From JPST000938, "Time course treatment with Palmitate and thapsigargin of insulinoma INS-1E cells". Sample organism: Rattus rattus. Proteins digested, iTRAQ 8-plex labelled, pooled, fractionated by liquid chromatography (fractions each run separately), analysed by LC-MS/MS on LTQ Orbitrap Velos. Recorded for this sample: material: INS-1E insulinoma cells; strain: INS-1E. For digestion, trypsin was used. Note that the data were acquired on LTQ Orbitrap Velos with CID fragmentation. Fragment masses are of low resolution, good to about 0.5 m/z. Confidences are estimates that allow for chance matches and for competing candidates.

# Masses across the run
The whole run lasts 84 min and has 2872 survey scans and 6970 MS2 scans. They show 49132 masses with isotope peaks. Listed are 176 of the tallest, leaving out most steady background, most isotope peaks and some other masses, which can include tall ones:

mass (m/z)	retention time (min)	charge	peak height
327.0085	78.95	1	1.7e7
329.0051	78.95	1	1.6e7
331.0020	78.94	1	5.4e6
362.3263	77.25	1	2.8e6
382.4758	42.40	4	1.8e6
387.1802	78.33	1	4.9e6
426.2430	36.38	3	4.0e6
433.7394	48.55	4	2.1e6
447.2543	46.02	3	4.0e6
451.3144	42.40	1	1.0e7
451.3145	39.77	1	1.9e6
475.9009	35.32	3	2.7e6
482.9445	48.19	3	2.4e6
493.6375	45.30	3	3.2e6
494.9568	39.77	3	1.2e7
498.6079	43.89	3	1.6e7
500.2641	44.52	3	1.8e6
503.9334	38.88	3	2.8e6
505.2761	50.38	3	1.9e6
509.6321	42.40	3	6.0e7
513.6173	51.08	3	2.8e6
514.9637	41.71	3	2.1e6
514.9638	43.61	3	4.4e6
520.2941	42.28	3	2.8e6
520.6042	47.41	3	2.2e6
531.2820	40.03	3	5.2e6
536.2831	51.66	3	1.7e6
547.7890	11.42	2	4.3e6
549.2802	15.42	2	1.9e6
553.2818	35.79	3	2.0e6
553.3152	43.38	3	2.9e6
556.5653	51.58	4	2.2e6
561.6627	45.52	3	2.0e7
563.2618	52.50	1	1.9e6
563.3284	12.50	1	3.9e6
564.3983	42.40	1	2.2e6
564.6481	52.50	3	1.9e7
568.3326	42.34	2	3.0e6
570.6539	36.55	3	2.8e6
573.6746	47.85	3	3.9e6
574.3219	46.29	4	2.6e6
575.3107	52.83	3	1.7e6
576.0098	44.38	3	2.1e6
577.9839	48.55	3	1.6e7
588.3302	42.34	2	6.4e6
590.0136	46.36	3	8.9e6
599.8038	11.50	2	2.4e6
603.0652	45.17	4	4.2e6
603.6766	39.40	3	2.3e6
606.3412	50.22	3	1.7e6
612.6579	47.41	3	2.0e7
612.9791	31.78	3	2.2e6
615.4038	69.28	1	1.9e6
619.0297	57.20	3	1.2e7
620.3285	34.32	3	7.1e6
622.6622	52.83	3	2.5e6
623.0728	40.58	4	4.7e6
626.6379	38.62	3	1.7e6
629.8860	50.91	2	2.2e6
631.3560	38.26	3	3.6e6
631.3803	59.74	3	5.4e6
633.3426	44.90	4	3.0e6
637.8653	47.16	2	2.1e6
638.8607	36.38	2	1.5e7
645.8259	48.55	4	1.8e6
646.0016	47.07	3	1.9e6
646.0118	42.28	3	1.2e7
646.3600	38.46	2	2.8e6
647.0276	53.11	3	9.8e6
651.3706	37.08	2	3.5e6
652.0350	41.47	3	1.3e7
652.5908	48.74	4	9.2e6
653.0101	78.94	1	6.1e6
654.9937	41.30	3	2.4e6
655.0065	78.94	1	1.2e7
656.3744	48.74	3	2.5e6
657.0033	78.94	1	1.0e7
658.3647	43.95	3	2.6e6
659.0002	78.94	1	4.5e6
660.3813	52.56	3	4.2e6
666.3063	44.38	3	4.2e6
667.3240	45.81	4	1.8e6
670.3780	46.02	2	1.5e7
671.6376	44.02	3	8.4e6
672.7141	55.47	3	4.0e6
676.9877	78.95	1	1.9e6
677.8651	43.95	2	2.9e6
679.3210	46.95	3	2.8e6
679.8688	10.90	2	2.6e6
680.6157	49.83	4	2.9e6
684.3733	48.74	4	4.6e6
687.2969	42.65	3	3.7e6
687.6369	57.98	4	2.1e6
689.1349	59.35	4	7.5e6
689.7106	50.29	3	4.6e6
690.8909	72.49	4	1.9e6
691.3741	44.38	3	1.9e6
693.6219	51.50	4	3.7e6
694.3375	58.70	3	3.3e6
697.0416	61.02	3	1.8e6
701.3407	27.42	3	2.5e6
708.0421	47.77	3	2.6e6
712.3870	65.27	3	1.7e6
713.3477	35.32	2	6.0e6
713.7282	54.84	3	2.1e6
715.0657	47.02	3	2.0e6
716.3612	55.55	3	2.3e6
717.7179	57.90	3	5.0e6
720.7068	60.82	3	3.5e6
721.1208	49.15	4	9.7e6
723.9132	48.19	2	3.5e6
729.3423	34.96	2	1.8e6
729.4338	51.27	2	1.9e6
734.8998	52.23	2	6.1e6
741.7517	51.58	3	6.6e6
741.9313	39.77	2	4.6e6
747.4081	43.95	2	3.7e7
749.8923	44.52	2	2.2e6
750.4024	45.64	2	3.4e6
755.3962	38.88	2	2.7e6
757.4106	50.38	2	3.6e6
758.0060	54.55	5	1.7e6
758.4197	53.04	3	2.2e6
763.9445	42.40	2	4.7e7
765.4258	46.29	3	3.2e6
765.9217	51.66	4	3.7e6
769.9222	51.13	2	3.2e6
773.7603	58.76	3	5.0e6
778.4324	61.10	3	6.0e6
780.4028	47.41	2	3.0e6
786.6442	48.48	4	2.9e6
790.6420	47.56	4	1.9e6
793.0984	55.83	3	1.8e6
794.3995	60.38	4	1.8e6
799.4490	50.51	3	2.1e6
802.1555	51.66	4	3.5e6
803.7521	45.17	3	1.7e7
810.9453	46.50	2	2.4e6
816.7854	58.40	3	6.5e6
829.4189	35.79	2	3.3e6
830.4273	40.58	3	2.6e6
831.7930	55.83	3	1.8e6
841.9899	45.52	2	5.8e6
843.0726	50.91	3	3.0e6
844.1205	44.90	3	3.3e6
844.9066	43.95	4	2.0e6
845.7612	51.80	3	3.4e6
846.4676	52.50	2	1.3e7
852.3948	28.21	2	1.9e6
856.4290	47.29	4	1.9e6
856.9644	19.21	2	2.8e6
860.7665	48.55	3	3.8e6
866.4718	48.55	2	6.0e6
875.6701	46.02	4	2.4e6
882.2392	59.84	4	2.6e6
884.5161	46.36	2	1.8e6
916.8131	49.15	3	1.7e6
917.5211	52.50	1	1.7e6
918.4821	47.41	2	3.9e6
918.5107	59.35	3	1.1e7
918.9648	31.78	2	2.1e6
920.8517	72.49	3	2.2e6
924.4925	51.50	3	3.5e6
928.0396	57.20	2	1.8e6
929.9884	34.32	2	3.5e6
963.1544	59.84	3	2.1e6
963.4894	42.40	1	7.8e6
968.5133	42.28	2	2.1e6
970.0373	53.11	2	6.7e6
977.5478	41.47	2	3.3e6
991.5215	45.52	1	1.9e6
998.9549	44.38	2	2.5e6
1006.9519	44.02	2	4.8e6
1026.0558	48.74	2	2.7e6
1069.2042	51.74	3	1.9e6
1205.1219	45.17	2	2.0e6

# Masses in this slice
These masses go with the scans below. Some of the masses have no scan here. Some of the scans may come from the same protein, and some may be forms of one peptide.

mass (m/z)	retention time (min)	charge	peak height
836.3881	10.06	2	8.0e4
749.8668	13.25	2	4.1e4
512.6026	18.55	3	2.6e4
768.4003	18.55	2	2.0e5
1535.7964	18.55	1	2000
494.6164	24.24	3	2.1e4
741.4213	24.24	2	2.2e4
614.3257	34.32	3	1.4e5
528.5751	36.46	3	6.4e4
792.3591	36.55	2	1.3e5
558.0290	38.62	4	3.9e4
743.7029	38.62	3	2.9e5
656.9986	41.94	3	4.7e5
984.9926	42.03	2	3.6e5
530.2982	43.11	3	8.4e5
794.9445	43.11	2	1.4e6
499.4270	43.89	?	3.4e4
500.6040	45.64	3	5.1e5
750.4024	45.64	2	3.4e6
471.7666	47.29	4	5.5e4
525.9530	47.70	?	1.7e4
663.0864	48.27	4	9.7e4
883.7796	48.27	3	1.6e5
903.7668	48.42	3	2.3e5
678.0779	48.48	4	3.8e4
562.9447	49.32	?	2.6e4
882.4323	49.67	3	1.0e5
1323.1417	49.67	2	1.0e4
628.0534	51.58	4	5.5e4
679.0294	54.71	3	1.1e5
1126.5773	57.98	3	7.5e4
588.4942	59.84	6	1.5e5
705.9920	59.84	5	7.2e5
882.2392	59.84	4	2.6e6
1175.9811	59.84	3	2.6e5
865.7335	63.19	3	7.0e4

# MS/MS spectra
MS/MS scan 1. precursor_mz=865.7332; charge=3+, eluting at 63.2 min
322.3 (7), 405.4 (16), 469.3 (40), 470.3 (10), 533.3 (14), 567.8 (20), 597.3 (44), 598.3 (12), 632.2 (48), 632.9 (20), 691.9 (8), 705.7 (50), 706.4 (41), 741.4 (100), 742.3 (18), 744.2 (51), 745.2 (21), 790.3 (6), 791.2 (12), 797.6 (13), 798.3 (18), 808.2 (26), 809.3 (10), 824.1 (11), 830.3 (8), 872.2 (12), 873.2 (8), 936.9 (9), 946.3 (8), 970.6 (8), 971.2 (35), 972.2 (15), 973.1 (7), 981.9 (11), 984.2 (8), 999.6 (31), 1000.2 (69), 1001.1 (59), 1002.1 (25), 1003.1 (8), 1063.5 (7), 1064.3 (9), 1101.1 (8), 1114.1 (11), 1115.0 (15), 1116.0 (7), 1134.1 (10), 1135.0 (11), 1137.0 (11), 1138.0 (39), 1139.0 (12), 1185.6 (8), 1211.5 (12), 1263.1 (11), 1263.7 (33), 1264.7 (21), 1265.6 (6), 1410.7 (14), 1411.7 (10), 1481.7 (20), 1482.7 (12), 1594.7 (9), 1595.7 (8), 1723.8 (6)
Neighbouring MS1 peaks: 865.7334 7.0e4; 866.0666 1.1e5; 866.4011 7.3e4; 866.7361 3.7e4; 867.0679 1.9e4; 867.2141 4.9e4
Possible identities:
  [+304.2054]-M[+15.9949]ENEFYEFALEQFQFM[+15.9949]R: 99%
Interpreted peaks: 741.4 b9^2+ | 1000.2 b13^2+ | 744.2 y5 | 705.7 b8^2+ | 597.3 y4 | 469.3 y3 | 971.2 b5 | 1263.7 b7 | 1264.7 b7 isotope | 745.2 y5 isotope | 567.8 b6^2+ | 1481.7 b9 | 798.3 b10^2+ | 972.2 b5 isotope | 1410.7 b8 | 1482.7 b9 isotope | 872.2 y6 | 598.3 y4 isotope | 1211.5 b16^2+ | 1411.7 b8 isotope | 470.3 y3 isotope | 1594.7 b10 | 1064.3 b14^2+ | 873.2 y6 isotope | 1595.7 b10 isotope | 1185.6 y9 | 322.3 y2 | 1063.5 y16-H2O^2+ | 1723.8 b11

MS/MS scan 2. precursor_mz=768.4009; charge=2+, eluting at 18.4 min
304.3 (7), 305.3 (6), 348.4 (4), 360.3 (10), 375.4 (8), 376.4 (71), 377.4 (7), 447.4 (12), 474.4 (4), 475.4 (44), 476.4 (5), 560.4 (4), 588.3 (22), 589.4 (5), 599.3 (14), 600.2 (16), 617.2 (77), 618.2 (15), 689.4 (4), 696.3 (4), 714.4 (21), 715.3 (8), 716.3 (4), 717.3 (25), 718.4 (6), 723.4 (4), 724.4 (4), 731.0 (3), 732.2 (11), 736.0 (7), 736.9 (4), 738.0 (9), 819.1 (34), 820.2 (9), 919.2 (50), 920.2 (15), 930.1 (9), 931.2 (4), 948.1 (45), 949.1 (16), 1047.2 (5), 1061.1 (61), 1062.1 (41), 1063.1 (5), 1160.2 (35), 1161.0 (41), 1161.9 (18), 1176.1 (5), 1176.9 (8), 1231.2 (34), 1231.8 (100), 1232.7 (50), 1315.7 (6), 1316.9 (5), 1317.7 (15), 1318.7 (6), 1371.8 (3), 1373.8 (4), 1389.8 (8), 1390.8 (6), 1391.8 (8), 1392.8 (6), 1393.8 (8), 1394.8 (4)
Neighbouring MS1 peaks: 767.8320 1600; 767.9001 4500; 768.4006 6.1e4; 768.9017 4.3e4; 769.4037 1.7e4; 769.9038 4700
Possible identities:
  [+304.2054]-AVIESDQEQGR: 99%
Interpreted peaks: 617.2 y5 | 376.4 b1 | 1061.1 y9 | 919.2 b6 | 948.1 y8 | 475.4 b2 | 1062.1 y9 isotope | 1160.2 y10 | 819.1 y7 | 717.3 b4 | 588.3 b3 | 949.1 y8 isotope | 600.2 y5-NH3 | 618.2 y5 isotope | 920.2 b6 isotope | 599.3 y5-H2O | 447.4 a2 | 732.2 y6 | 360.3 y3 | 820.2 y7 isotope | 930.1 y8-H2O | 377.4 b1 isotope | 718.4 b4 isotope | 589.4 b3 isotope | 476.4 b2 isotope | 689.4 a4 | 560.4 a3

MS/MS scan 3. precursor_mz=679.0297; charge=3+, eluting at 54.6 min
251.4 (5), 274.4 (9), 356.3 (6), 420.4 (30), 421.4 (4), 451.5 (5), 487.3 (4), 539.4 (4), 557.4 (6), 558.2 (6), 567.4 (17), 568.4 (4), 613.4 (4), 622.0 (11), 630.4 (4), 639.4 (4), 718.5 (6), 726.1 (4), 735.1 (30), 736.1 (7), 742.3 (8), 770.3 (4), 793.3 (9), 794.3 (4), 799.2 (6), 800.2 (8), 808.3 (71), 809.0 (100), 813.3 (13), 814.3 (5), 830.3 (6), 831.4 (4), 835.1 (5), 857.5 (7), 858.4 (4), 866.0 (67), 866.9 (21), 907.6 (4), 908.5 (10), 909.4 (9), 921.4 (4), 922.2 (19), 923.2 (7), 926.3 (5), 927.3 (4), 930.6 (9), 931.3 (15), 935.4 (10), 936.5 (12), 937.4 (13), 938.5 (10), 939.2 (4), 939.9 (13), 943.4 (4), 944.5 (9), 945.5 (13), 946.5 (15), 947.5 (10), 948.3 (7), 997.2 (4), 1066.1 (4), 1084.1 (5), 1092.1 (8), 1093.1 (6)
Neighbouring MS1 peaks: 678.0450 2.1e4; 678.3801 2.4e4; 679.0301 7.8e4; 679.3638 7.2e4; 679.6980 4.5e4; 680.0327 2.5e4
Possible identities:
  [+304.2054]-DFPEEVAIAEELGRR: 99%
Interpreted peaks: 808.3 y14^2+ | 420.4 b1 | 735.1 y13^2+ | 922.2 b14-H2O^2+ or b5 | 567.4 b2 | 931.3 b14^2+ | 622.0 y11^2+ | 793.3 b4 | 742.3 y6-NH3 | 830.3 y7 | 557.4 y10^2+ | 568.4 b2 isotope | 831.4 y7 isotope | 794.3 b4 isotope | 421.4 b1 isotope | 630.4 y5 | 943.4 y8

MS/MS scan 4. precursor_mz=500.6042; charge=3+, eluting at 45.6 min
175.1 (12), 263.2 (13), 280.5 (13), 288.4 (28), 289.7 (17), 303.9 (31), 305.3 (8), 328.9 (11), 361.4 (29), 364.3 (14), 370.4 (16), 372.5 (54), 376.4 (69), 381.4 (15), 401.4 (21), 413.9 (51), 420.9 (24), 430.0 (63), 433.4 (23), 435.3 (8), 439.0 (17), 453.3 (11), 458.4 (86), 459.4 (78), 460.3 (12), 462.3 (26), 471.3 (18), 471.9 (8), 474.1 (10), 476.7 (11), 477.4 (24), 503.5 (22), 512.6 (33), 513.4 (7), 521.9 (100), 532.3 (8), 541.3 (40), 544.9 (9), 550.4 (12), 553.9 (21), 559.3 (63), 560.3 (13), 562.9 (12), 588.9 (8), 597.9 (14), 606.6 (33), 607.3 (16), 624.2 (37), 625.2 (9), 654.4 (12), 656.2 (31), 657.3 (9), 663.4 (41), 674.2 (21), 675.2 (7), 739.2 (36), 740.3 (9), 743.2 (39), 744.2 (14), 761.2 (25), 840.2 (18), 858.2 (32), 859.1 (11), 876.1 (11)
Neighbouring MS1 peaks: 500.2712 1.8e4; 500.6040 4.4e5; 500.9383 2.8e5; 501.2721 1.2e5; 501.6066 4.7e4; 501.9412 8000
Possible identities:
  [+304.2054]-ATFDSDTGLLR: 99%
Interpreted peaks: 521.9 b7^2+ | 458.4 y4 | 376.4 b1 | 559.3 y5 | 413.9 b5^2+ | 663.4 b10^2+ | 624.2 b3 | 512.6 y9^2+ | 288.4 y2 | 477.4 b2 | 674.2 y6 | 401.4 y3 | 471.3 b6^2+ | 439.0 y8^2+ | 381.4 y7^2+ | 560.3 y5 isotope | 280.5 y5^2+ | 562.9 y10^2+ | 175.1 y1 | 550.4 b8^2+ | 625.2 b3 isotope | 675.2 y6 isotope

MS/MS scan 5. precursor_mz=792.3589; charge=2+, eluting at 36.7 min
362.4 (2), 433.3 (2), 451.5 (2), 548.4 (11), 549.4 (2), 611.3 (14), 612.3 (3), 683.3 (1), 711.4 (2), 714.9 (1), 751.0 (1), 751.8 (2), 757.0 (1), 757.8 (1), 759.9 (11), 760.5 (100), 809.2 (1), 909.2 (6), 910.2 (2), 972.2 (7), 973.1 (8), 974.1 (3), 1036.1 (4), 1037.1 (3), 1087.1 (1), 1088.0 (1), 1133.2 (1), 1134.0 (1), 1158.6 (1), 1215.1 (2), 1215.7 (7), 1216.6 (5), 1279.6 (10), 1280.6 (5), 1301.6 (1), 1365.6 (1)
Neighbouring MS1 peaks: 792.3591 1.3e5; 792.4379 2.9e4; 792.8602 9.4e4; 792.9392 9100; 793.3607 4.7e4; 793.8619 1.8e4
Possible identities:
  [+304.2054]-GADYM[+15.9949]DC[+57.0215]LYR: 99%
Interpreted peaks: 611.3 y4 | 548.4 b3 | 973.1 b6 | 612.3 y4 isotope | 974.1 b6 isotope | 549.4 b3 isotope

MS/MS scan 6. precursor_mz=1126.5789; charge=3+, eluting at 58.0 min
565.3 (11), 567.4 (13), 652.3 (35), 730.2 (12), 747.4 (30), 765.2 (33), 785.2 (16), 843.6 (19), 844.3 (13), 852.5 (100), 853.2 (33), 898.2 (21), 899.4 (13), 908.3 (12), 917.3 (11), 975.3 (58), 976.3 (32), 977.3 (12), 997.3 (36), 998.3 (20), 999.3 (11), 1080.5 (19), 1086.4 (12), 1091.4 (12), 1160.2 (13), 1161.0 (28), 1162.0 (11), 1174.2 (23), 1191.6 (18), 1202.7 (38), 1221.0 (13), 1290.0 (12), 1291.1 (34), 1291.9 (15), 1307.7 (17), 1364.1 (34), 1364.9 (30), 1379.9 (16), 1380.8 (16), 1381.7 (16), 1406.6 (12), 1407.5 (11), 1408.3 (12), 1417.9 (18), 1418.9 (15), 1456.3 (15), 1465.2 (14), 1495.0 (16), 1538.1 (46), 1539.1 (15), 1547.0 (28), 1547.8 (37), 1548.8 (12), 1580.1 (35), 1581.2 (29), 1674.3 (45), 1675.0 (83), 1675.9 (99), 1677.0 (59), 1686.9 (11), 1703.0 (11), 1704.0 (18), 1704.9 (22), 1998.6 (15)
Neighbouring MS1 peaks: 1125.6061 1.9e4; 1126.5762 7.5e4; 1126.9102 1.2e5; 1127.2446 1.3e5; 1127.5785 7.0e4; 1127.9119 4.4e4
Possible identities:
  [+304.2054]-YVW[+31.9898]LVYEQEQPLNC[+57.0215]DEPILSNK[+304.2054]: 90%
Interpreted peaks: 852.5 y12^2+ | 975.3 y6 | 1674.3 b10 | 997.3 b5 | 652.3 y3 | 1364.1 b19^2+ | 765.2 y4 | 976.3 y6 isotope | 747.4 y10^2+ | 898.2 b4 | 998.3 b5 isotope | 785.2 b3 | 1998.6 b13 | 1160.2 b6 | 899.4 b4 isotope | 1086.4 y7-H2O | 565.3 y2

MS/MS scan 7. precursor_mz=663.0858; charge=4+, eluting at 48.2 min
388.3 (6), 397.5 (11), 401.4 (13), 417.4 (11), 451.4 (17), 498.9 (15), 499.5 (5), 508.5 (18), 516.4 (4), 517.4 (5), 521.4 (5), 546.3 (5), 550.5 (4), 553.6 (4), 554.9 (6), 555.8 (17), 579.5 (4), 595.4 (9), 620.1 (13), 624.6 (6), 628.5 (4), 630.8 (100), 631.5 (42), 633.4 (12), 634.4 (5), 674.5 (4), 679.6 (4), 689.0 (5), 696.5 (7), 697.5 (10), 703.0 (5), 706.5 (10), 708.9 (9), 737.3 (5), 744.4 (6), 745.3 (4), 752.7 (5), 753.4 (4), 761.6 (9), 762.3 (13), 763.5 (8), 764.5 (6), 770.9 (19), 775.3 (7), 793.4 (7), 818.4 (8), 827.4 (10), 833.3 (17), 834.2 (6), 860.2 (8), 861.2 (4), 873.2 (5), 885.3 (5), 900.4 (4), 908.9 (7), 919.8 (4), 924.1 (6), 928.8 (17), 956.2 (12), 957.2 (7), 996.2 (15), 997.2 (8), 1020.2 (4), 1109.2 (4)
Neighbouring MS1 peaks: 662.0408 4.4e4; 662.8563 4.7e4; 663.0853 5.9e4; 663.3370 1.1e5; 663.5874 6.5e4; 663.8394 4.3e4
Possible identities:
  [+304.2054]-SELQAYIEQC[+57.0215]QDSPTSGK[+304.2054]: 99%
Interpreted peaks: 770.9 y11^2+ | 508.5 y2 | 833.3 b5 | 451.4 y1 | 928.8 b13^2+ | 762.3 b4 | 633.4 y9-H2O^2+ | 417.4 b5^2+ | 397.5 y5^2+ | 827.4 y12^2+ | 697.5 y10-H2O^2+ | 706.5 y10^2+ | 595.4 y3 | 763.5 b4 isotope | 793.4 y5 | 696.5 y4 | 908.9 y13^2+ | 834.2 b5 isotope | 744.4 b4-H2O | 521.4 b2

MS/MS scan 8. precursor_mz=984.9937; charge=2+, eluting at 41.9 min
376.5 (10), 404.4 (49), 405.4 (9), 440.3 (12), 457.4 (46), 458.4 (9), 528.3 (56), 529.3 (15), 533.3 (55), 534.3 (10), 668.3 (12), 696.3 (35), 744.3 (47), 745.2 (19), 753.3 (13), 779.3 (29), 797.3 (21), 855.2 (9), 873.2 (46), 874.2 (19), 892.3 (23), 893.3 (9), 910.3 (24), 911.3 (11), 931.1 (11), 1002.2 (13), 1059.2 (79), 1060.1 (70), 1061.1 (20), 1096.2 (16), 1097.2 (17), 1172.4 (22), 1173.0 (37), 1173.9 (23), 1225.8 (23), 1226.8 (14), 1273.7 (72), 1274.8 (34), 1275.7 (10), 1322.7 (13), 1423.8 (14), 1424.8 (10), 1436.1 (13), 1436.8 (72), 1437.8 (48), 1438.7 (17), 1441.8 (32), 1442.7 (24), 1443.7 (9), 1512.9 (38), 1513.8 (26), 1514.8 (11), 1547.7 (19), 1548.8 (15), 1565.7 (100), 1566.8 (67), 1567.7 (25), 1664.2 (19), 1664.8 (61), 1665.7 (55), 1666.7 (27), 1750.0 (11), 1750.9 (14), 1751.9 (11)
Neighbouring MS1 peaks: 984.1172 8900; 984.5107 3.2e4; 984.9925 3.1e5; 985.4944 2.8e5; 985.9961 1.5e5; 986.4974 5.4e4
Possible identities:
  [+304.2054]-VEYTLGEESEAPGQR: 99%
Interpreted peaks: 1565.7 y14 | 1059.2 y10 | 1273.7 y12 | 1436.8 y13 | 1566.8 y14 isotope | 528.3 y5 | 533.3 b2 | 404.4 b1 | 1437.8 y13 isotope | 744.3 y7 | 873.2 y8 | 457.4 y4 | 1512.9 b11 | 696.3 b3 | 1274.8 y12 isotope | 1441.8 b10 | 779.3 b4-H2O | 1513.8 b11 isotope | 910.3 b5 | 1442.7 b10 isotope | 1225.8 b8 | 1172.4 y11 | 797.3 b4 | 1547.7 y14-H2O | 745.2 y7 isotope | 874.2 y8 isotope | 529.3 y5 isotope | 1548.8 y14-H2O isotope | 1423.8 b10-H2O | 1226.8 b8 isotope | 1002.2 y9 | 668.3 a3 | 440.3 y4-NH3 | 911.3 b5 isotope | 376.5 a1 | 534.3 b2 isotope | 1424.8 b10-H2O isotope | 458.4 y4 isotope | 405.4 b1 isotope

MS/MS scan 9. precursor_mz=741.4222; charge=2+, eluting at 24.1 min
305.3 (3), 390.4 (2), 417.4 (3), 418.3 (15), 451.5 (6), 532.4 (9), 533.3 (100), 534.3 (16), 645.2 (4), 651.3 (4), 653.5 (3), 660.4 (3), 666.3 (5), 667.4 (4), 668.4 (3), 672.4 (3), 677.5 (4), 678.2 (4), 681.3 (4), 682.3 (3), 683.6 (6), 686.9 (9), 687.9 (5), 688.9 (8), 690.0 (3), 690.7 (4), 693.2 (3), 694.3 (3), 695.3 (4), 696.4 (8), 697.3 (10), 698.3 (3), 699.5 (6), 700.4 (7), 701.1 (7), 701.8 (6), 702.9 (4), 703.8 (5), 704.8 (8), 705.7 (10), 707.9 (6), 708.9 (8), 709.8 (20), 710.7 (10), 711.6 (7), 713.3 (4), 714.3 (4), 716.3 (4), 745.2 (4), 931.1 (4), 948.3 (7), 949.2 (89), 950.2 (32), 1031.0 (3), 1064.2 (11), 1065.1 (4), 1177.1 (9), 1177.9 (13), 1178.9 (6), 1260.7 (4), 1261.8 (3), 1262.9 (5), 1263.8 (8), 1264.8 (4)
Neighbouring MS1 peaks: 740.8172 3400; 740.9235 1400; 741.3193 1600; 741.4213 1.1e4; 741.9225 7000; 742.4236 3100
Possible identities:
  [+304.2054]-LDPDASQK[+304.2054]: 85%
  other: 15%
Interpreted peaks: 533.3 b2 | 949.2 y6 | 950.2 y6 isotope | 534.3 b2 isotope | 418.3 b1 | 1064.2 y7 | 666.3 y3 | 745.2 b4 | 1065.1 y7 isotope

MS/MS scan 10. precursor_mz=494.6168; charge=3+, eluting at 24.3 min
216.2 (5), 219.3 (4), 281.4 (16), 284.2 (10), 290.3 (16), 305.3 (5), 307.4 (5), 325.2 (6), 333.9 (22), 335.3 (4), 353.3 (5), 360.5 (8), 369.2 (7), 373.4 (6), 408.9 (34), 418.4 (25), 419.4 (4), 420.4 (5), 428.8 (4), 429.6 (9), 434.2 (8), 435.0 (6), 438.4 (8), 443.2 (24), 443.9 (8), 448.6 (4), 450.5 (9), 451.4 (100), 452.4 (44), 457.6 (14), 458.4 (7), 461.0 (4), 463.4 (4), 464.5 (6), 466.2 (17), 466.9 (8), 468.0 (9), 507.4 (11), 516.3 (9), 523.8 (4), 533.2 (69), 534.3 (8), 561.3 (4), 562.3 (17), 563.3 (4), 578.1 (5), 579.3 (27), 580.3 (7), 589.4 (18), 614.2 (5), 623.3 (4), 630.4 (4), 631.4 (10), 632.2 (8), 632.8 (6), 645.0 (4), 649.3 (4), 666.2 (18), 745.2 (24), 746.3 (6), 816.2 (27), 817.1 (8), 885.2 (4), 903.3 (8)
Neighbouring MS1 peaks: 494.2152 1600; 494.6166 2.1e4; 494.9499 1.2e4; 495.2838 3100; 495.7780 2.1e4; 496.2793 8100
The same neutral mass as scan 9, in a different charge state and at about the same time. The peaks in common include that scan's b2, b4 and y3.
Possible identities:
  [+304.2054]-LDPDASQK[+304.2054]: 99%
Interpreted peaks: 451.4 y1 | 533.2 b2 | 408.9 b5^2+ | 579.3 y2 | 816.2 b5 | 745.2 b4 | 443.2 b6-H2O^2+ | 333.9 y3^2+ | 666.2 y3 | 466.2 y6-H2O^2+ | 562.3 y2-NH3 | 290.3 y2^2+ | 507.4 b7-H2O^2+ | 516.3 b7^2+ | 903.3 b6 | 534.3 b2 isotope | 817.1 b5 isotope | 580.3 y2 isotope | 369.2 y4^2+ | 746.3 b4 isotope | 563.3 y2-NH3 isotope | 630.4 b3

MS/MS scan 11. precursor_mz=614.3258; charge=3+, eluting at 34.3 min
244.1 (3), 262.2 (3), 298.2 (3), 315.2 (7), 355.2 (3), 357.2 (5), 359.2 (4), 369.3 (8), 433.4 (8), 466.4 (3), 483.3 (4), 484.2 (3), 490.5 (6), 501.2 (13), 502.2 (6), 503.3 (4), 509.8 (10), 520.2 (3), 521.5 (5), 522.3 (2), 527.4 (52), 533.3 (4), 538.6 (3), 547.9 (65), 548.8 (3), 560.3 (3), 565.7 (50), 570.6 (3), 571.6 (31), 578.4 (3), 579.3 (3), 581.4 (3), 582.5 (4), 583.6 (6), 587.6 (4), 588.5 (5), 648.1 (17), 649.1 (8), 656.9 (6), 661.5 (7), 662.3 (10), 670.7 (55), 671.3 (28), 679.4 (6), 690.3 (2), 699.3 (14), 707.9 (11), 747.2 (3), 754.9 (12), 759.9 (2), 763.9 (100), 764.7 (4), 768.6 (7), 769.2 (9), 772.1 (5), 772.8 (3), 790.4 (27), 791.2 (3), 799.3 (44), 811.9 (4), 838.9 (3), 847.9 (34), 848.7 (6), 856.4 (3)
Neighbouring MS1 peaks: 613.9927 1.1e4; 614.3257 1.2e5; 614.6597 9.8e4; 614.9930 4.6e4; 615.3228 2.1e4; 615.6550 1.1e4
Possible identities:
  [+304.2054]-K[+304.2054]QNDVFGEAD[-18.0106]Q: 75%
  [+304.2054]-K[+304.2054]QNDVFGE[-18.0106]ADQ: 10%
  other: 15%
Interpreted peaks for the first candidate: 763.9 b8^2+ | 547.9 b4^2+ | 670.7 b6^2+ | 799.3 b9^2+ | 847.9 b10^2+ | 790.4 b9-H2O^2+ | 648.1 y6 | 699.3 b7^2+ | 501.2 y5 | 754.9 b8-H2O^2+ | 662.3 b6-H2O^2+ or b6-NH3^2+ | 369.3 b1^2+ | 649.1 y6 isotope | 433.4 b2^2+ | 315.2 y3 | 502.2 y5 isotope | 747.2 y7 | 244.1 y2

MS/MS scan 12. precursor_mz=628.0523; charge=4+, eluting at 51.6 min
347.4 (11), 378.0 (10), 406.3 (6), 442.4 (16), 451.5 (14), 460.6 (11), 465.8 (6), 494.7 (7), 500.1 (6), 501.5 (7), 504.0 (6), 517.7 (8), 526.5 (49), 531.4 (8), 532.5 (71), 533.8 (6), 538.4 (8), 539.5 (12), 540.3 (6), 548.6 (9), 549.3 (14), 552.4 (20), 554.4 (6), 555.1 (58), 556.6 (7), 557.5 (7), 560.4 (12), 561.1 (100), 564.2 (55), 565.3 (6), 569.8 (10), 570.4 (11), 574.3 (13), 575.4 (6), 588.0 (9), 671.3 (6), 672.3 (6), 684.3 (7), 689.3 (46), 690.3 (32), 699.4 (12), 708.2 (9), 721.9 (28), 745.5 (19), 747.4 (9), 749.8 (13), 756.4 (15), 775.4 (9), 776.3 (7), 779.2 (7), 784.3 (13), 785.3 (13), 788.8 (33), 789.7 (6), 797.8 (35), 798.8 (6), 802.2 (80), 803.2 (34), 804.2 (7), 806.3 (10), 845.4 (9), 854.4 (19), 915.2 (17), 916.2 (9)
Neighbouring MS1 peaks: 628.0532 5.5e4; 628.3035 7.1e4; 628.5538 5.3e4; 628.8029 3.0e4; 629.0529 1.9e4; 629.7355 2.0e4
Possible identities:
  [+304.2054]-HADGS[-18.0106]FSDEM[+15.9949]NTILDNLATR: 35%
  [+304.2054]-HAD[-18.0106]GSFSDEM[+15.9949]NTILDNLATR: 35%
  [+304.2054]-HADGSFSDEM[+15.9949]NT[-18.0106]ILDNLATR: 5%
  [+304.2054]-HADGSFS[-18.0106]DEM[+15.9949]NTILDNLATR: 5%
  other: 20%
Interpreted peaks for the first candidate: 802.2 y7 | 689.3 y6 | 797.8 b12^2+ | 803.2 y7 isotope | 788.8 b12-H2O^2+ | 552.4 b8^2+ | 854.4 b13^2+ | 451.5 b6^2+ | 784.3 y7-H2O | 574.3 y5 | 378.0 b5^2+ | 747.4 b11^2+ | 845.4 b13-H2O^2+ | 494.7 b7^2+ | 575.4 y5 isotope | 672.3 y6-NH3 | 671.3 y6-H2O

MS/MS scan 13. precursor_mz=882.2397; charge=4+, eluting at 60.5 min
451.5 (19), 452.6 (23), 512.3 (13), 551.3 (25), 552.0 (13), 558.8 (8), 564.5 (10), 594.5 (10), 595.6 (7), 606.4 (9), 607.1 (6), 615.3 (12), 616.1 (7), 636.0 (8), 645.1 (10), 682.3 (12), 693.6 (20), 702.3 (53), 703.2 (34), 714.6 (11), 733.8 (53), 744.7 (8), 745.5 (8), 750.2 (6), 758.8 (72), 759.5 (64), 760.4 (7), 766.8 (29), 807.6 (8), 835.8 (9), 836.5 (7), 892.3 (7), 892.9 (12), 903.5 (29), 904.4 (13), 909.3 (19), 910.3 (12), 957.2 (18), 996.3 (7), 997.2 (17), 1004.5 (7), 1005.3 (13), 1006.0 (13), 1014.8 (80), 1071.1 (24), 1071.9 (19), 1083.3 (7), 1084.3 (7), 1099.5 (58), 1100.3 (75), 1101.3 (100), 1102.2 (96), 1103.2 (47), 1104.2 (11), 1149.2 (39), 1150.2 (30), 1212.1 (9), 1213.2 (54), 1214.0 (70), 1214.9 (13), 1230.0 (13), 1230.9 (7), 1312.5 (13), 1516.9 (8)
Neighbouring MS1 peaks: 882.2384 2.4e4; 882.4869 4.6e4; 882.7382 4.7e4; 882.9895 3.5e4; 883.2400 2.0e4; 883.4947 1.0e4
Possible identities:
  [+304.2054]-IHISDVM[+15.9949]ATDLPGLEDLGVQPTPLELK[+304.2054]: 99%
Interpreted peaks: 1014.8 b16^2+ | 758.8 b11^2+ | 1099.5 b18^2+ | 1213.2 b20^2+ | 702.3 b10^2+ | 1149.2 b19^2+ | 903.5 y5 | 551.3 y7^2+ | 1071.1 b17^2+ | 452.6 y5^2+ | 693.6 y3 or y10^2+ | 451.5 y1 | 957.2 y15^2+ or b15^2+ | 904.4 y5 isotope | 1312.5 b22^2+ | 615.3 y8^2+ | 892.9 b14^2+ | 645.1 b9^2+ | 594.5 b8^2+ | 564.5 y2 | 835.8 b13^2+ | 807.6 b12^2+ or y12^2+ | 558.8 b7^2+ | 1516.9 b11 | 1004.5 y6 | 750.2 y11^2+

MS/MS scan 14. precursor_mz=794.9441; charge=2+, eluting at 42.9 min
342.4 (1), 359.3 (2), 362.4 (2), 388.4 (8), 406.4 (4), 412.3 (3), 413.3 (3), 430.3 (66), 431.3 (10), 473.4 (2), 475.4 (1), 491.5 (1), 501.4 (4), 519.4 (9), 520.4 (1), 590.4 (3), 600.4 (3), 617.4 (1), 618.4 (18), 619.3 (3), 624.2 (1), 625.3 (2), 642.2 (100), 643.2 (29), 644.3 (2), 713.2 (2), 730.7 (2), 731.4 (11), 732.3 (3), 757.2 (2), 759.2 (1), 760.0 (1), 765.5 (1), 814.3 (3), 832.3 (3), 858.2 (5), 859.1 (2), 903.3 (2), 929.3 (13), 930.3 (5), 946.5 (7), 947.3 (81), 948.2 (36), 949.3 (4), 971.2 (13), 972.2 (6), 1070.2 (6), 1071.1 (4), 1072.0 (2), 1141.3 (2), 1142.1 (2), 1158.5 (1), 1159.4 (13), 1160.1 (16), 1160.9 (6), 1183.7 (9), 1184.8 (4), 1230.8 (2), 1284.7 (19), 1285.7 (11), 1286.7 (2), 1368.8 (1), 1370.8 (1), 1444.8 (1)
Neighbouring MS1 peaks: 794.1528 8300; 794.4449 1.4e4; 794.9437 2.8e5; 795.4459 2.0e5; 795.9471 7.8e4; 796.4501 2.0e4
Possible identities:
  [+304.2054]-TLVLTDPDAPSR: 99%
Interpreted peaks: 642.2 y6 | 947.3 b6 | 430.3 y4 | 948.2 b6 isotope | 643.2 y6 isotope | 618.4 b3 | 929.3 b6-H2O | 1159.4 b8 | 971.2 y9 | 731.4 b4 | 431.3 y4 isotope | 1183.7 y11 | 519.4 b2 | 972.2 y9 isotope | 858.2 y8 | 930.3 b6-H2O isotope | 501.4 b2-H2O | 406.4 b1 | 1184.8 y11 isotope | 619.3 b3 isotope | 732.3 b4 isotope | 832.3 b5 | 590.4 a3 | 814.3 b5-H2O | 600.4 b3-H2O | 359.3 y3 | 625.3 y6-NH3 | 757.2 y7 | 1230.8 b9 | 859.1 y8 isotope | 520.4 b2 isotope

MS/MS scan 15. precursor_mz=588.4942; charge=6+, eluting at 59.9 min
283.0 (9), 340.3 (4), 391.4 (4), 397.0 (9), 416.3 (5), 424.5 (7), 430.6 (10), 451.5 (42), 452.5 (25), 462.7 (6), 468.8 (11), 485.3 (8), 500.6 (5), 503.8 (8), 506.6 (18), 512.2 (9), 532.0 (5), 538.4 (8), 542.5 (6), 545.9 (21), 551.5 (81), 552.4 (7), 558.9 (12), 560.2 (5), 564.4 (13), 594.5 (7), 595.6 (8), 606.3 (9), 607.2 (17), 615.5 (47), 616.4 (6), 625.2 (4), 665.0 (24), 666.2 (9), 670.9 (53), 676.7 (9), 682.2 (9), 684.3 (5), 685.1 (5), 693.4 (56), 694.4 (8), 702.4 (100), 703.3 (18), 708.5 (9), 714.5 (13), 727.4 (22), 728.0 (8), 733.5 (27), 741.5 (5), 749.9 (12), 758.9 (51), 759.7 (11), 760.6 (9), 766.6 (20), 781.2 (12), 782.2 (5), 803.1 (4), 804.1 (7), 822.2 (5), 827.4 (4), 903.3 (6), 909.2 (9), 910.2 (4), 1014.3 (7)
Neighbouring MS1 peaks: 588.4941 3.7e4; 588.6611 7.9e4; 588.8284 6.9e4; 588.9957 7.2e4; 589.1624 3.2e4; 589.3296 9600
Same neutral mass as scan 13, in a different charge state. Recurring here: scan 13's b7^2+, b8^2+, b10^2+, b11^2+, y1, y2, y7^2+ and y8^2+.
Possible identities:
  [+304.2054]-IHISDVM[+15.9949]ATDLPGLEDLGVQPTPLELK[+304.2054]: 99%
Interpreted peaks: 702.4 b10^2+ | 551.5 y7^2+ | 693.4 y3 | 758.9 b11^2+ | 615.5 y8^2+ | 451.5 y1 | 665.0 y9^2+ | 564.4 y2 | 558.9 b7^2+ | 283.0 y2^2+ | 694.4 y3 isotope | 485.3 b6^2+ | 594.5 b8^2+

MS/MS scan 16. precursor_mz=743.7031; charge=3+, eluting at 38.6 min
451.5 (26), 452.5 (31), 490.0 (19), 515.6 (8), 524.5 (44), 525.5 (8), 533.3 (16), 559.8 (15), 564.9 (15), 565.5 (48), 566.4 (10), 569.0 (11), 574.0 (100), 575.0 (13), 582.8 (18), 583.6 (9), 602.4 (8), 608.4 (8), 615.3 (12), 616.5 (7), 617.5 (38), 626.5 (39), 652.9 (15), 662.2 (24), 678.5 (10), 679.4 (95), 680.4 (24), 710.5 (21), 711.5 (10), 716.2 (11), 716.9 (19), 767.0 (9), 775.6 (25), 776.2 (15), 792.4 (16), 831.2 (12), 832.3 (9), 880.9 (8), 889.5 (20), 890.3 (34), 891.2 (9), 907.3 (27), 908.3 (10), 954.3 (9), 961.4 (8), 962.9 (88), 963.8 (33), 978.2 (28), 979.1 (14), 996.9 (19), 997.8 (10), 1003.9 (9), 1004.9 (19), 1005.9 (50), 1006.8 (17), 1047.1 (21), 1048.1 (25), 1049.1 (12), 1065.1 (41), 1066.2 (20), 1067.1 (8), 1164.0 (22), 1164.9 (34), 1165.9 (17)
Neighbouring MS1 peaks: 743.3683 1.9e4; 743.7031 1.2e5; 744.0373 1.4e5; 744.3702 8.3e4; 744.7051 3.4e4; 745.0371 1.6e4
Possible identities:
  [+304.2054]-M[+15.9949]YTDM[+15.9949]SVSADLNNK[+304.2054]: 99%
Interpreted peaks: 574.0 b7-H2O^2+ or y8-H2O^2+ | 679.4 y3 | 565.5 y2 | 626.5 y9^2+ or b8^2+ | 617.5 b8-H2O^2+ or y9-H2O^2+ | 890.3 b13^2+ | 452.5 b1 | 907.3 y5 | 680.4 y3 isotope | 710.5 b10-H2O^2+ | 889.5 y13^2+ or y5-H2O | 490.0 y6^2+ or b5^2+ | 582.8 y8^2+ or b7^2+ | 792.4 y4 | 533.3 y7^2+ or b6^2+ | 652.9 b9-H2O^2+ | 615.3 b2 | 831.2 b4 | 716.2 b3 | 566.4 y2 isotope | 908.3 y5 isotope | 767.0 b11-H2O^2+

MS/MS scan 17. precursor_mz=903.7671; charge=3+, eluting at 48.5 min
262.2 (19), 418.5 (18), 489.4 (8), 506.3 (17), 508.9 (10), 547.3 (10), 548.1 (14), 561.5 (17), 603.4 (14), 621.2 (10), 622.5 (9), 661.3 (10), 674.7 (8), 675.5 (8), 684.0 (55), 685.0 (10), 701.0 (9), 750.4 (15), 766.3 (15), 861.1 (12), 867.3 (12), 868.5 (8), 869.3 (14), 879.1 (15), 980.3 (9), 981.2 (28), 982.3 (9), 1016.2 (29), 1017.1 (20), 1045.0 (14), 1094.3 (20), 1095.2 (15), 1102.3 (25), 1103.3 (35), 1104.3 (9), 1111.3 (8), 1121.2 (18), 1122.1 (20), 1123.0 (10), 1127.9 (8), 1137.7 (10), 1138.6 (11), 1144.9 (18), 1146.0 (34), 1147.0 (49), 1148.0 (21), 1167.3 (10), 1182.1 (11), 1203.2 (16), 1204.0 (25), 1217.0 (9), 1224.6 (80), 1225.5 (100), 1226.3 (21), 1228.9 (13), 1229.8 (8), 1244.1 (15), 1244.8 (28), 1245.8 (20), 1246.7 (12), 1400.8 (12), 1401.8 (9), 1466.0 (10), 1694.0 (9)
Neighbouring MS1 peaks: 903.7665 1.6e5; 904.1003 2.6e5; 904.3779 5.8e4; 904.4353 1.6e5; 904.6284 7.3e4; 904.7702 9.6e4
Possible identities:
  [+304.2054]-LANYTNLSQGVVEHEEDEDSR: 99%
Interpreted peaks: 1224.6 b19^2+ | 684.0 b10^2+ | 1016.2 y8 | 981.2 b6 | 1017.1 y8 isotope | 879.1 y7 | 766.3 b4 | 1244.1 y10 | 1045.0 b16^2+ or y18-H2O^2+ | 603.4 b3 | 867.3 b5 | 861.1 y7-H2O | 621.2 y5 | 1167.3 b18^2+ | 622.5 y10^2+ | 982.3 b6 isotope | 980.3 b15^2+ | 701.0 y12^2+ | 868.5 b5 isotope | 674.7 b10-H2O^2+ | 1111.3 y19^2+ | 489.4 b2

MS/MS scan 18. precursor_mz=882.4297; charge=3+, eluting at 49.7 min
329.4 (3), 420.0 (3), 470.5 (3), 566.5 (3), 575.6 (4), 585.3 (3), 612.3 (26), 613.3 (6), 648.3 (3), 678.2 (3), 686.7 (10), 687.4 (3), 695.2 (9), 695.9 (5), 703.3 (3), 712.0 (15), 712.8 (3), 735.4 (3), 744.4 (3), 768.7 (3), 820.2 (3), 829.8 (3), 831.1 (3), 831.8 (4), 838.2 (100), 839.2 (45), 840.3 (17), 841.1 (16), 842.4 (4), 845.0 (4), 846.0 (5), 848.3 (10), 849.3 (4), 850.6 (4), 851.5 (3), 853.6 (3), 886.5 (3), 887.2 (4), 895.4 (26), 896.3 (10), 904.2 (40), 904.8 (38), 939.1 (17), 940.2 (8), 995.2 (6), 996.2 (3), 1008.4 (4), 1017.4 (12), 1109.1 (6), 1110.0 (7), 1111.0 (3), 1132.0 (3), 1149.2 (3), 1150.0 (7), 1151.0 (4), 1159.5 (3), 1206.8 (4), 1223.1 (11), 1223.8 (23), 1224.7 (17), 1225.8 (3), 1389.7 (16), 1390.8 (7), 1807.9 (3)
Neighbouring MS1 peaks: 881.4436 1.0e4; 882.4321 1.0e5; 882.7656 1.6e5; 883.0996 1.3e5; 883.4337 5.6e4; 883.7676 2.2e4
Possible identities:
  [+304.2054]-TLEAEFNNP[+15.9949]C[+57.0215]PLTPEPGEGPR: 85%
  other: 15%
Interpreted peaks: 838.2 y8 | 839.2 y8 isotope | 904.2 b13^2+ | 895.4 b13-H2O^2+ | 612.3 y6 or b8^2+ | 939.1 y9 | 712.0 y13^2+ | 1017.4 b15^2+ | 848.3 b5 | 940.2 y9 isotope | 1150.0 b18-H2O^2+ | 995.2 b6 | 849.3 b5 isotope | 1008.4 b15-H2O^2+ | 648.3 b3 | 996.2 b6 isotope | 768.7 y14^2+

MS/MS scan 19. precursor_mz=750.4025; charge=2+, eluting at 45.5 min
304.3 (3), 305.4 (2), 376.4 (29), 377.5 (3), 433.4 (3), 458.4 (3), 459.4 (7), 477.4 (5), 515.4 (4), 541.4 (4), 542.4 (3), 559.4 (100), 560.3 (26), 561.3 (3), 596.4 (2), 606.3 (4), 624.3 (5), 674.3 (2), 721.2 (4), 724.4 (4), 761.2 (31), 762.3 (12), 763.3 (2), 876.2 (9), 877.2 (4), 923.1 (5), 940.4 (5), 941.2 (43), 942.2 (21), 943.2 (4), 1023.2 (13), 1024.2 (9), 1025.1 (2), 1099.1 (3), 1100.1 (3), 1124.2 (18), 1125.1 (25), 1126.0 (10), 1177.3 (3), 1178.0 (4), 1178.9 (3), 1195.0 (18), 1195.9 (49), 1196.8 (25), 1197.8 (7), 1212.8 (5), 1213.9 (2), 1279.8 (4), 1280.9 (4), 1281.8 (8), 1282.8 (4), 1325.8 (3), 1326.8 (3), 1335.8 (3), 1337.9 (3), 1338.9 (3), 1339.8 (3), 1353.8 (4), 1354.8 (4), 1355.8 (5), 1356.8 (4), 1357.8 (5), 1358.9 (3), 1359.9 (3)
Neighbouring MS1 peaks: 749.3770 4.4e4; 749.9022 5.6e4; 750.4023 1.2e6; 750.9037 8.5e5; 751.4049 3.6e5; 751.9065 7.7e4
Same neutral mass as scan 4, in a different charge state and at about the same time. Recurring here: that scan's b1, b2, b3, y5 and y6.
Possible identities:
  [+304.2054]-ATFDSDTGLLR: 99%
Interpreted peaks: 559.4 y5 | 941.2 b6 | 761.2 y7 | 376.4 b1 | 560.3 y5 isotope | 942.2 b6 isotope | 1124.2 y10 | 1023.2 y9 | 762.3 y7 isotope | 876.2 y8 | 1024.2 y9 isotope | 477.4 b2 | 624.3 b3 | 606.3 b3-H2O | 877.2 y8 isotope | 721.2 b4-H2O | 377.5 b1 isotope | 674.3 y6 | 596.4 a3

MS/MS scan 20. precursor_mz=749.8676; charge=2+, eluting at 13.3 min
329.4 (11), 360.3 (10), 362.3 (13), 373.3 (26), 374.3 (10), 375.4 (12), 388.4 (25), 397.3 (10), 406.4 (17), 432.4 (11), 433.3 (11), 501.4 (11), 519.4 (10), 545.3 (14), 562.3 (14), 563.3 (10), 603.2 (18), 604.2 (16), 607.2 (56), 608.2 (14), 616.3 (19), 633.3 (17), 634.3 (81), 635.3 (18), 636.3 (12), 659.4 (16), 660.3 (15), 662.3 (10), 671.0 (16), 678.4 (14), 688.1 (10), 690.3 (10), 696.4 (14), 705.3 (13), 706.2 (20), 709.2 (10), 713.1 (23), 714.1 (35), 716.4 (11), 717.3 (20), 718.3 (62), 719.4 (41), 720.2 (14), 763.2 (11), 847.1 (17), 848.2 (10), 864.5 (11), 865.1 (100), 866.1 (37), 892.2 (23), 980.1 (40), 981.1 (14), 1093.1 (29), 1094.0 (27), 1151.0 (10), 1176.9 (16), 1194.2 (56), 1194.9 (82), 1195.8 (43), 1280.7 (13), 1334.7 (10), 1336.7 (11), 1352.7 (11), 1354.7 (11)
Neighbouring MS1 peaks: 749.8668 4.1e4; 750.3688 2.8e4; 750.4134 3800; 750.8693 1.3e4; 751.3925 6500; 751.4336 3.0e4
Possible identities:
  [+304.2054]-TLDEEGNSSSR: 99%
Interpreted peaks: 865.1 y8 | 634.3 b3 | 607.2 y6 | 980.1 y9 | 866.1 y8 isotope | 1093.1 y10 | 892.2 b5 | 616.3 b3-H2O | 635.3 b3 isotope | 847.1 y8-H2O | 608.2 y6 isotope | 981.1 y9 isotope | 763.2 b4 | 848.2 y8-H2O isotope | 519.4 b2

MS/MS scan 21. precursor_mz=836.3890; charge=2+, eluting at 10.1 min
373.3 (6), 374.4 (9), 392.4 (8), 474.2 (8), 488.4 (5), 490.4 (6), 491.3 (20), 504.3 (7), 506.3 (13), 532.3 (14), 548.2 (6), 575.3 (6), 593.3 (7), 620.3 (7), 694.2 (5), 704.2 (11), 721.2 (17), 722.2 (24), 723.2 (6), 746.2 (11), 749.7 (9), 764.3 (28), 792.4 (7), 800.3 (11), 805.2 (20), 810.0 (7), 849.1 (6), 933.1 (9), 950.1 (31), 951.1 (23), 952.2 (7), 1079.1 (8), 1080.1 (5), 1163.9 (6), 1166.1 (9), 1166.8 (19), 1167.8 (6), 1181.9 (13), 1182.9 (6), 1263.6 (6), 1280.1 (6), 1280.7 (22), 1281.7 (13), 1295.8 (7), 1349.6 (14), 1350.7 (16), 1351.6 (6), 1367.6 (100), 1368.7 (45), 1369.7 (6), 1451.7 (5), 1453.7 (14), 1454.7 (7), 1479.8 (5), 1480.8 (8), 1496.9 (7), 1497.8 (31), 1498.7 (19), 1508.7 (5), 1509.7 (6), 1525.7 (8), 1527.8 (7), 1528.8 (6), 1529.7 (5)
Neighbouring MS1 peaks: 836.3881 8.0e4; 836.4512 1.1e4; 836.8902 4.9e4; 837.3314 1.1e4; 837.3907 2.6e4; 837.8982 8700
Possible identities:
  [+304.2054]-SNSETQTENSDR: 99%
Interpreted peaks: 950.1 y8 | 1497.8 b11 | 722.2 b4 | 951.1 y8 isotope | 1280.7 y11 | 491.3 y4 | 1498.7 b11 isotope | 721.2 y6 | 1281.7 y11 isotope | 506.3 b2 | 704.2 y6-NH3 or b4-H2O | 392.4 b1 | 474.2 y4-NH3 | 1480.8 b11-NH3 | 620.3 y5 | 593.3 b3 | 1295.8 b9 | 1263.6 y11-NH3 | 723.2 b4 isotope | 575.3 b3-H2O | 488.4 b2-H2O | 1479.8 b11-H2O

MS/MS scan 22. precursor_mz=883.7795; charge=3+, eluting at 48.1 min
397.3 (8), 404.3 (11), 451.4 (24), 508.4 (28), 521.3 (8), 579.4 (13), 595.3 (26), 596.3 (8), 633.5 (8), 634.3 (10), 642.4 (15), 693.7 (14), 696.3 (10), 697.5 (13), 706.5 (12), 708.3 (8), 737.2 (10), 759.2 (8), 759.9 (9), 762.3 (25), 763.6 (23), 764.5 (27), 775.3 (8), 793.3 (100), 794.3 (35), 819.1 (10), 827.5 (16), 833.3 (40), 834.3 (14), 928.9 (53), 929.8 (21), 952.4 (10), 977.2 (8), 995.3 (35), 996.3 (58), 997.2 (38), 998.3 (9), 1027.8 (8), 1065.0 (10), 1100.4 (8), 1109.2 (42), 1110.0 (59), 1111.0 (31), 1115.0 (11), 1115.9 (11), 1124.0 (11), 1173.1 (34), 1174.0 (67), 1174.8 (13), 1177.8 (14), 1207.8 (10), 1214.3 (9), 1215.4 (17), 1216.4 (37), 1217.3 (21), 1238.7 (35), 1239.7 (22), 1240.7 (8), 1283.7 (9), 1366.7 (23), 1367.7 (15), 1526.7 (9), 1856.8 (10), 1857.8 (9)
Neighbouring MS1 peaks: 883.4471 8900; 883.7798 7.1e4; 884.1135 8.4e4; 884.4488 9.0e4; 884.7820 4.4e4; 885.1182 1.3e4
The same neutral mass as scan 7, at another charge and at about the same time. The peaks in common include that scan's y1, y2, y3, y4, y5, y5^2+, y10^2+ and y12^2+.
Possible identities:
  [+304.2054]-SELQAYIEQC[+57.0215]QDSPTSGK[+304.2054]: 99%
Interpreted peaks: 793.3 y5 | 996.3 b6 | 928.9 b13^2+ | 833.3 b5 | 997.2 b6 isotope | 794.3 y5 isotope | 995.3 y7 | 1238.7 b8 | 508.4 y2 | 595.3 y3 | 762.3 b4 | 451.4 y1 | 1366.7 b9 | 1239.7 b8 isotope | 827.5 y12^2+ | 1367.7 b9 isotope | 642.4 y9^2+ | 834.3 b5 isotope | 697.5 y10-H2O^2+ | 706.5 y10^2+ | 696.3 y4 | 634.3 b3 | 1856.8 b13 | 1065.0 y16^2+ | 1283.7 y9 | 1857.8 b13 isotope | 1526.7 b10 | 397.3 y5^2+ | 1100.4 b17^2+ | 1027.8 b15^2+ | 521.3 b2 | 596.3 y3 isotope | 633.5 y9-H2O^2+

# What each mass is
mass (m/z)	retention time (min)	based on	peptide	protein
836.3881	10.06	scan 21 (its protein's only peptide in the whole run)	[+304.2054]-SNSETQTENSDR	Inpp1 (rests on one peptide)
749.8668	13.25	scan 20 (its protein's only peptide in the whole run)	[+304.2054]-TLDEEGNSSSR	Cep57 (rests on one peptide)
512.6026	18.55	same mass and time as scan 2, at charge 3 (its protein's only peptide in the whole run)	[+304.2054]-AVIESDQEQGR	Scrn1 (rests on one peptide)
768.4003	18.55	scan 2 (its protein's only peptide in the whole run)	[+304.2054]-AVIESDQEQGR	Scrn1 (rests on one peptide)
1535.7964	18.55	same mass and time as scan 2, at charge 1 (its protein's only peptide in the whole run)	[+304.2054]-AVIESDQEQGR	Scrn1 (rests on one peptide)
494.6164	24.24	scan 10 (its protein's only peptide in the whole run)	[+304.2054]-LDPDASQK[+304.2054]	Treacher Collins Franceschetti syndrome 1, homolog (Predicted), isoform CRA_a (A6IXE0) (rests on one peptide)
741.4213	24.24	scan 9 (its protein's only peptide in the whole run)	[+304.2054]-LDPDASQK[+304.2054]	Treacher Collins Franceschetti syndrome 1, homolog (Predicted), isoform CRA_a (A6IXE0) (rests on one peptide)
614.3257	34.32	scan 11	[+304.2054]-K[+304.2054]QNDVFGEAD[-18.0106]Q (site uncertain)	Gdi1
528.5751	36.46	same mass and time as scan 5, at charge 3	[+304.2054]-GADYM[+15.9949]DC[+57.0215]LYR	Cul2
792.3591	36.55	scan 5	[+304.2054]-GADYM[+15.9949]DC[+57.0215]LYR	Cul2
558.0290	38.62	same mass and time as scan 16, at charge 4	[+304.2054]-M[+15.9949]YTDM[+15.9949]SVSADLNNK[+304.2054]	Cul2
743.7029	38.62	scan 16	[+304.2054]-M[+15.9949]YTDM[+15.9949]SVSADLNNK[+304.2054]	Cul2
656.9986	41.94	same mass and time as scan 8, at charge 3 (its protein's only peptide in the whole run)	[+304.2054]-VEYTLGEESEAPGQR	Eif4g1 (rests on one peptide)
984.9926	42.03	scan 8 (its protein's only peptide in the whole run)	[+304.2054]-VEYTLGEESEAPGQR	Eif4g1 (rests on one peptide)
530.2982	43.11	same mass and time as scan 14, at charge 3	[+304.2054]-TLVLTDPDAPSR	Pebp1
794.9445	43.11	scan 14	[+304.2054]-TLVLTDPDAPSR	Pebp1
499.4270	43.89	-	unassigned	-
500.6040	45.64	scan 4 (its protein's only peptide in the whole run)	[+304.2054]-ATFDSDTGLLR	Man2b1 (rests on one peptide)
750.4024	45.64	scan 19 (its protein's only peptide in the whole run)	[+304.2054]-ATFDSDTGLLR	Man2b1 (rests on one peptide)
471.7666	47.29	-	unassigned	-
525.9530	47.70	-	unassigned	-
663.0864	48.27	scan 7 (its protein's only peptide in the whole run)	[+304.2054]-SELQAYIEQC[+57.0215]QDSPTSGK[+304.2054]	Mcoln1 (rests on one peptide)
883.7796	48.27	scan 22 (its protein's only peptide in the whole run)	[+304.2054]-SELQAYIEQC[+57.0215]QDSPTSGK[+304.2054]	Mcoln1 (rests on one peptide)
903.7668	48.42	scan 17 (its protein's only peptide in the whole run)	[+304.2054]-LANYTNLSQGVVEHEEDEDSR	Slc12a7 (rests on one peptide)
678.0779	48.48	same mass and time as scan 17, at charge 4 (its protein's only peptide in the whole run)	[+304.2054]-LANYTNLSQGVVEHEEDEDSR	Slc12a7 (rests on one peptide)
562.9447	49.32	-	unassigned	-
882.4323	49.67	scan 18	[+304.2054]-TLEAEFNNP[+15.9949]C[+57.0215]PLTPEPGEGPR	Shtn1
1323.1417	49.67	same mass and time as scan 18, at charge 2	[+304.2054]-TLEAEFNNP[+15.9949]C[+57.0215]PLTPEPGEGPR	Shtn1
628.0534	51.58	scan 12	[+304.2054]-HADGS[-18.0106]FSDEM[+15.9949]NTILDNLATR (only a guess)	Gcg, if the peptide is right
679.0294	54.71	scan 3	[+304.2054]-DFPEEVAIAEELGRR	Gcg
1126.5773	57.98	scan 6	[+304.2054]-YVW[+31.9898]LVYEQEQPLNC[+57.0215]DEPILSNK[+304.2054]	Pebp1
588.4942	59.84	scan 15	[+304.2054]-IHISDVM[+15.9949]ATDLPGLEDLGVQPTPLELK[+304.2054]	Ndufa9
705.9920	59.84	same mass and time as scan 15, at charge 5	[+304.2054]-IHISDVM[+15.9949]ATDLPGLEDLGVQPTPLELK[+304.2054]	Ndufa9
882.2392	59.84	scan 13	[+304.2054]-IHISDVM[+15.9949]ATDLPGLEDLGVQPTPLELK[+304.2054]	Ndufa9
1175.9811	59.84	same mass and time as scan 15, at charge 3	[+304.2054]-IHISDVM[+15.9949]ATDLPGLEDLGVQPTPLELK[+304.2054]	Ndufa9
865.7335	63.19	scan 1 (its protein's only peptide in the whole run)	[+304.2054]-M[+15.9949]ENEFYEFALEQFQFM[+15.9949]R	Hs2st1 (rests on one peptide)

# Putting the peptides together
- Scans 5 and 16: 2 peptides of Cullin 2 (Cul2, D4A0H4, Rattus norvegicus). These scans cover residues 97-106 and 476-489 of its 745 residues.
- Scans 6 and 14: 2 peptides of Phosphatidylethanolamine-binding protein 1 (Pebp1, P31044, Rattus norvegicus). These scans cover residues 65-76 and 120-141 of its 187 residues.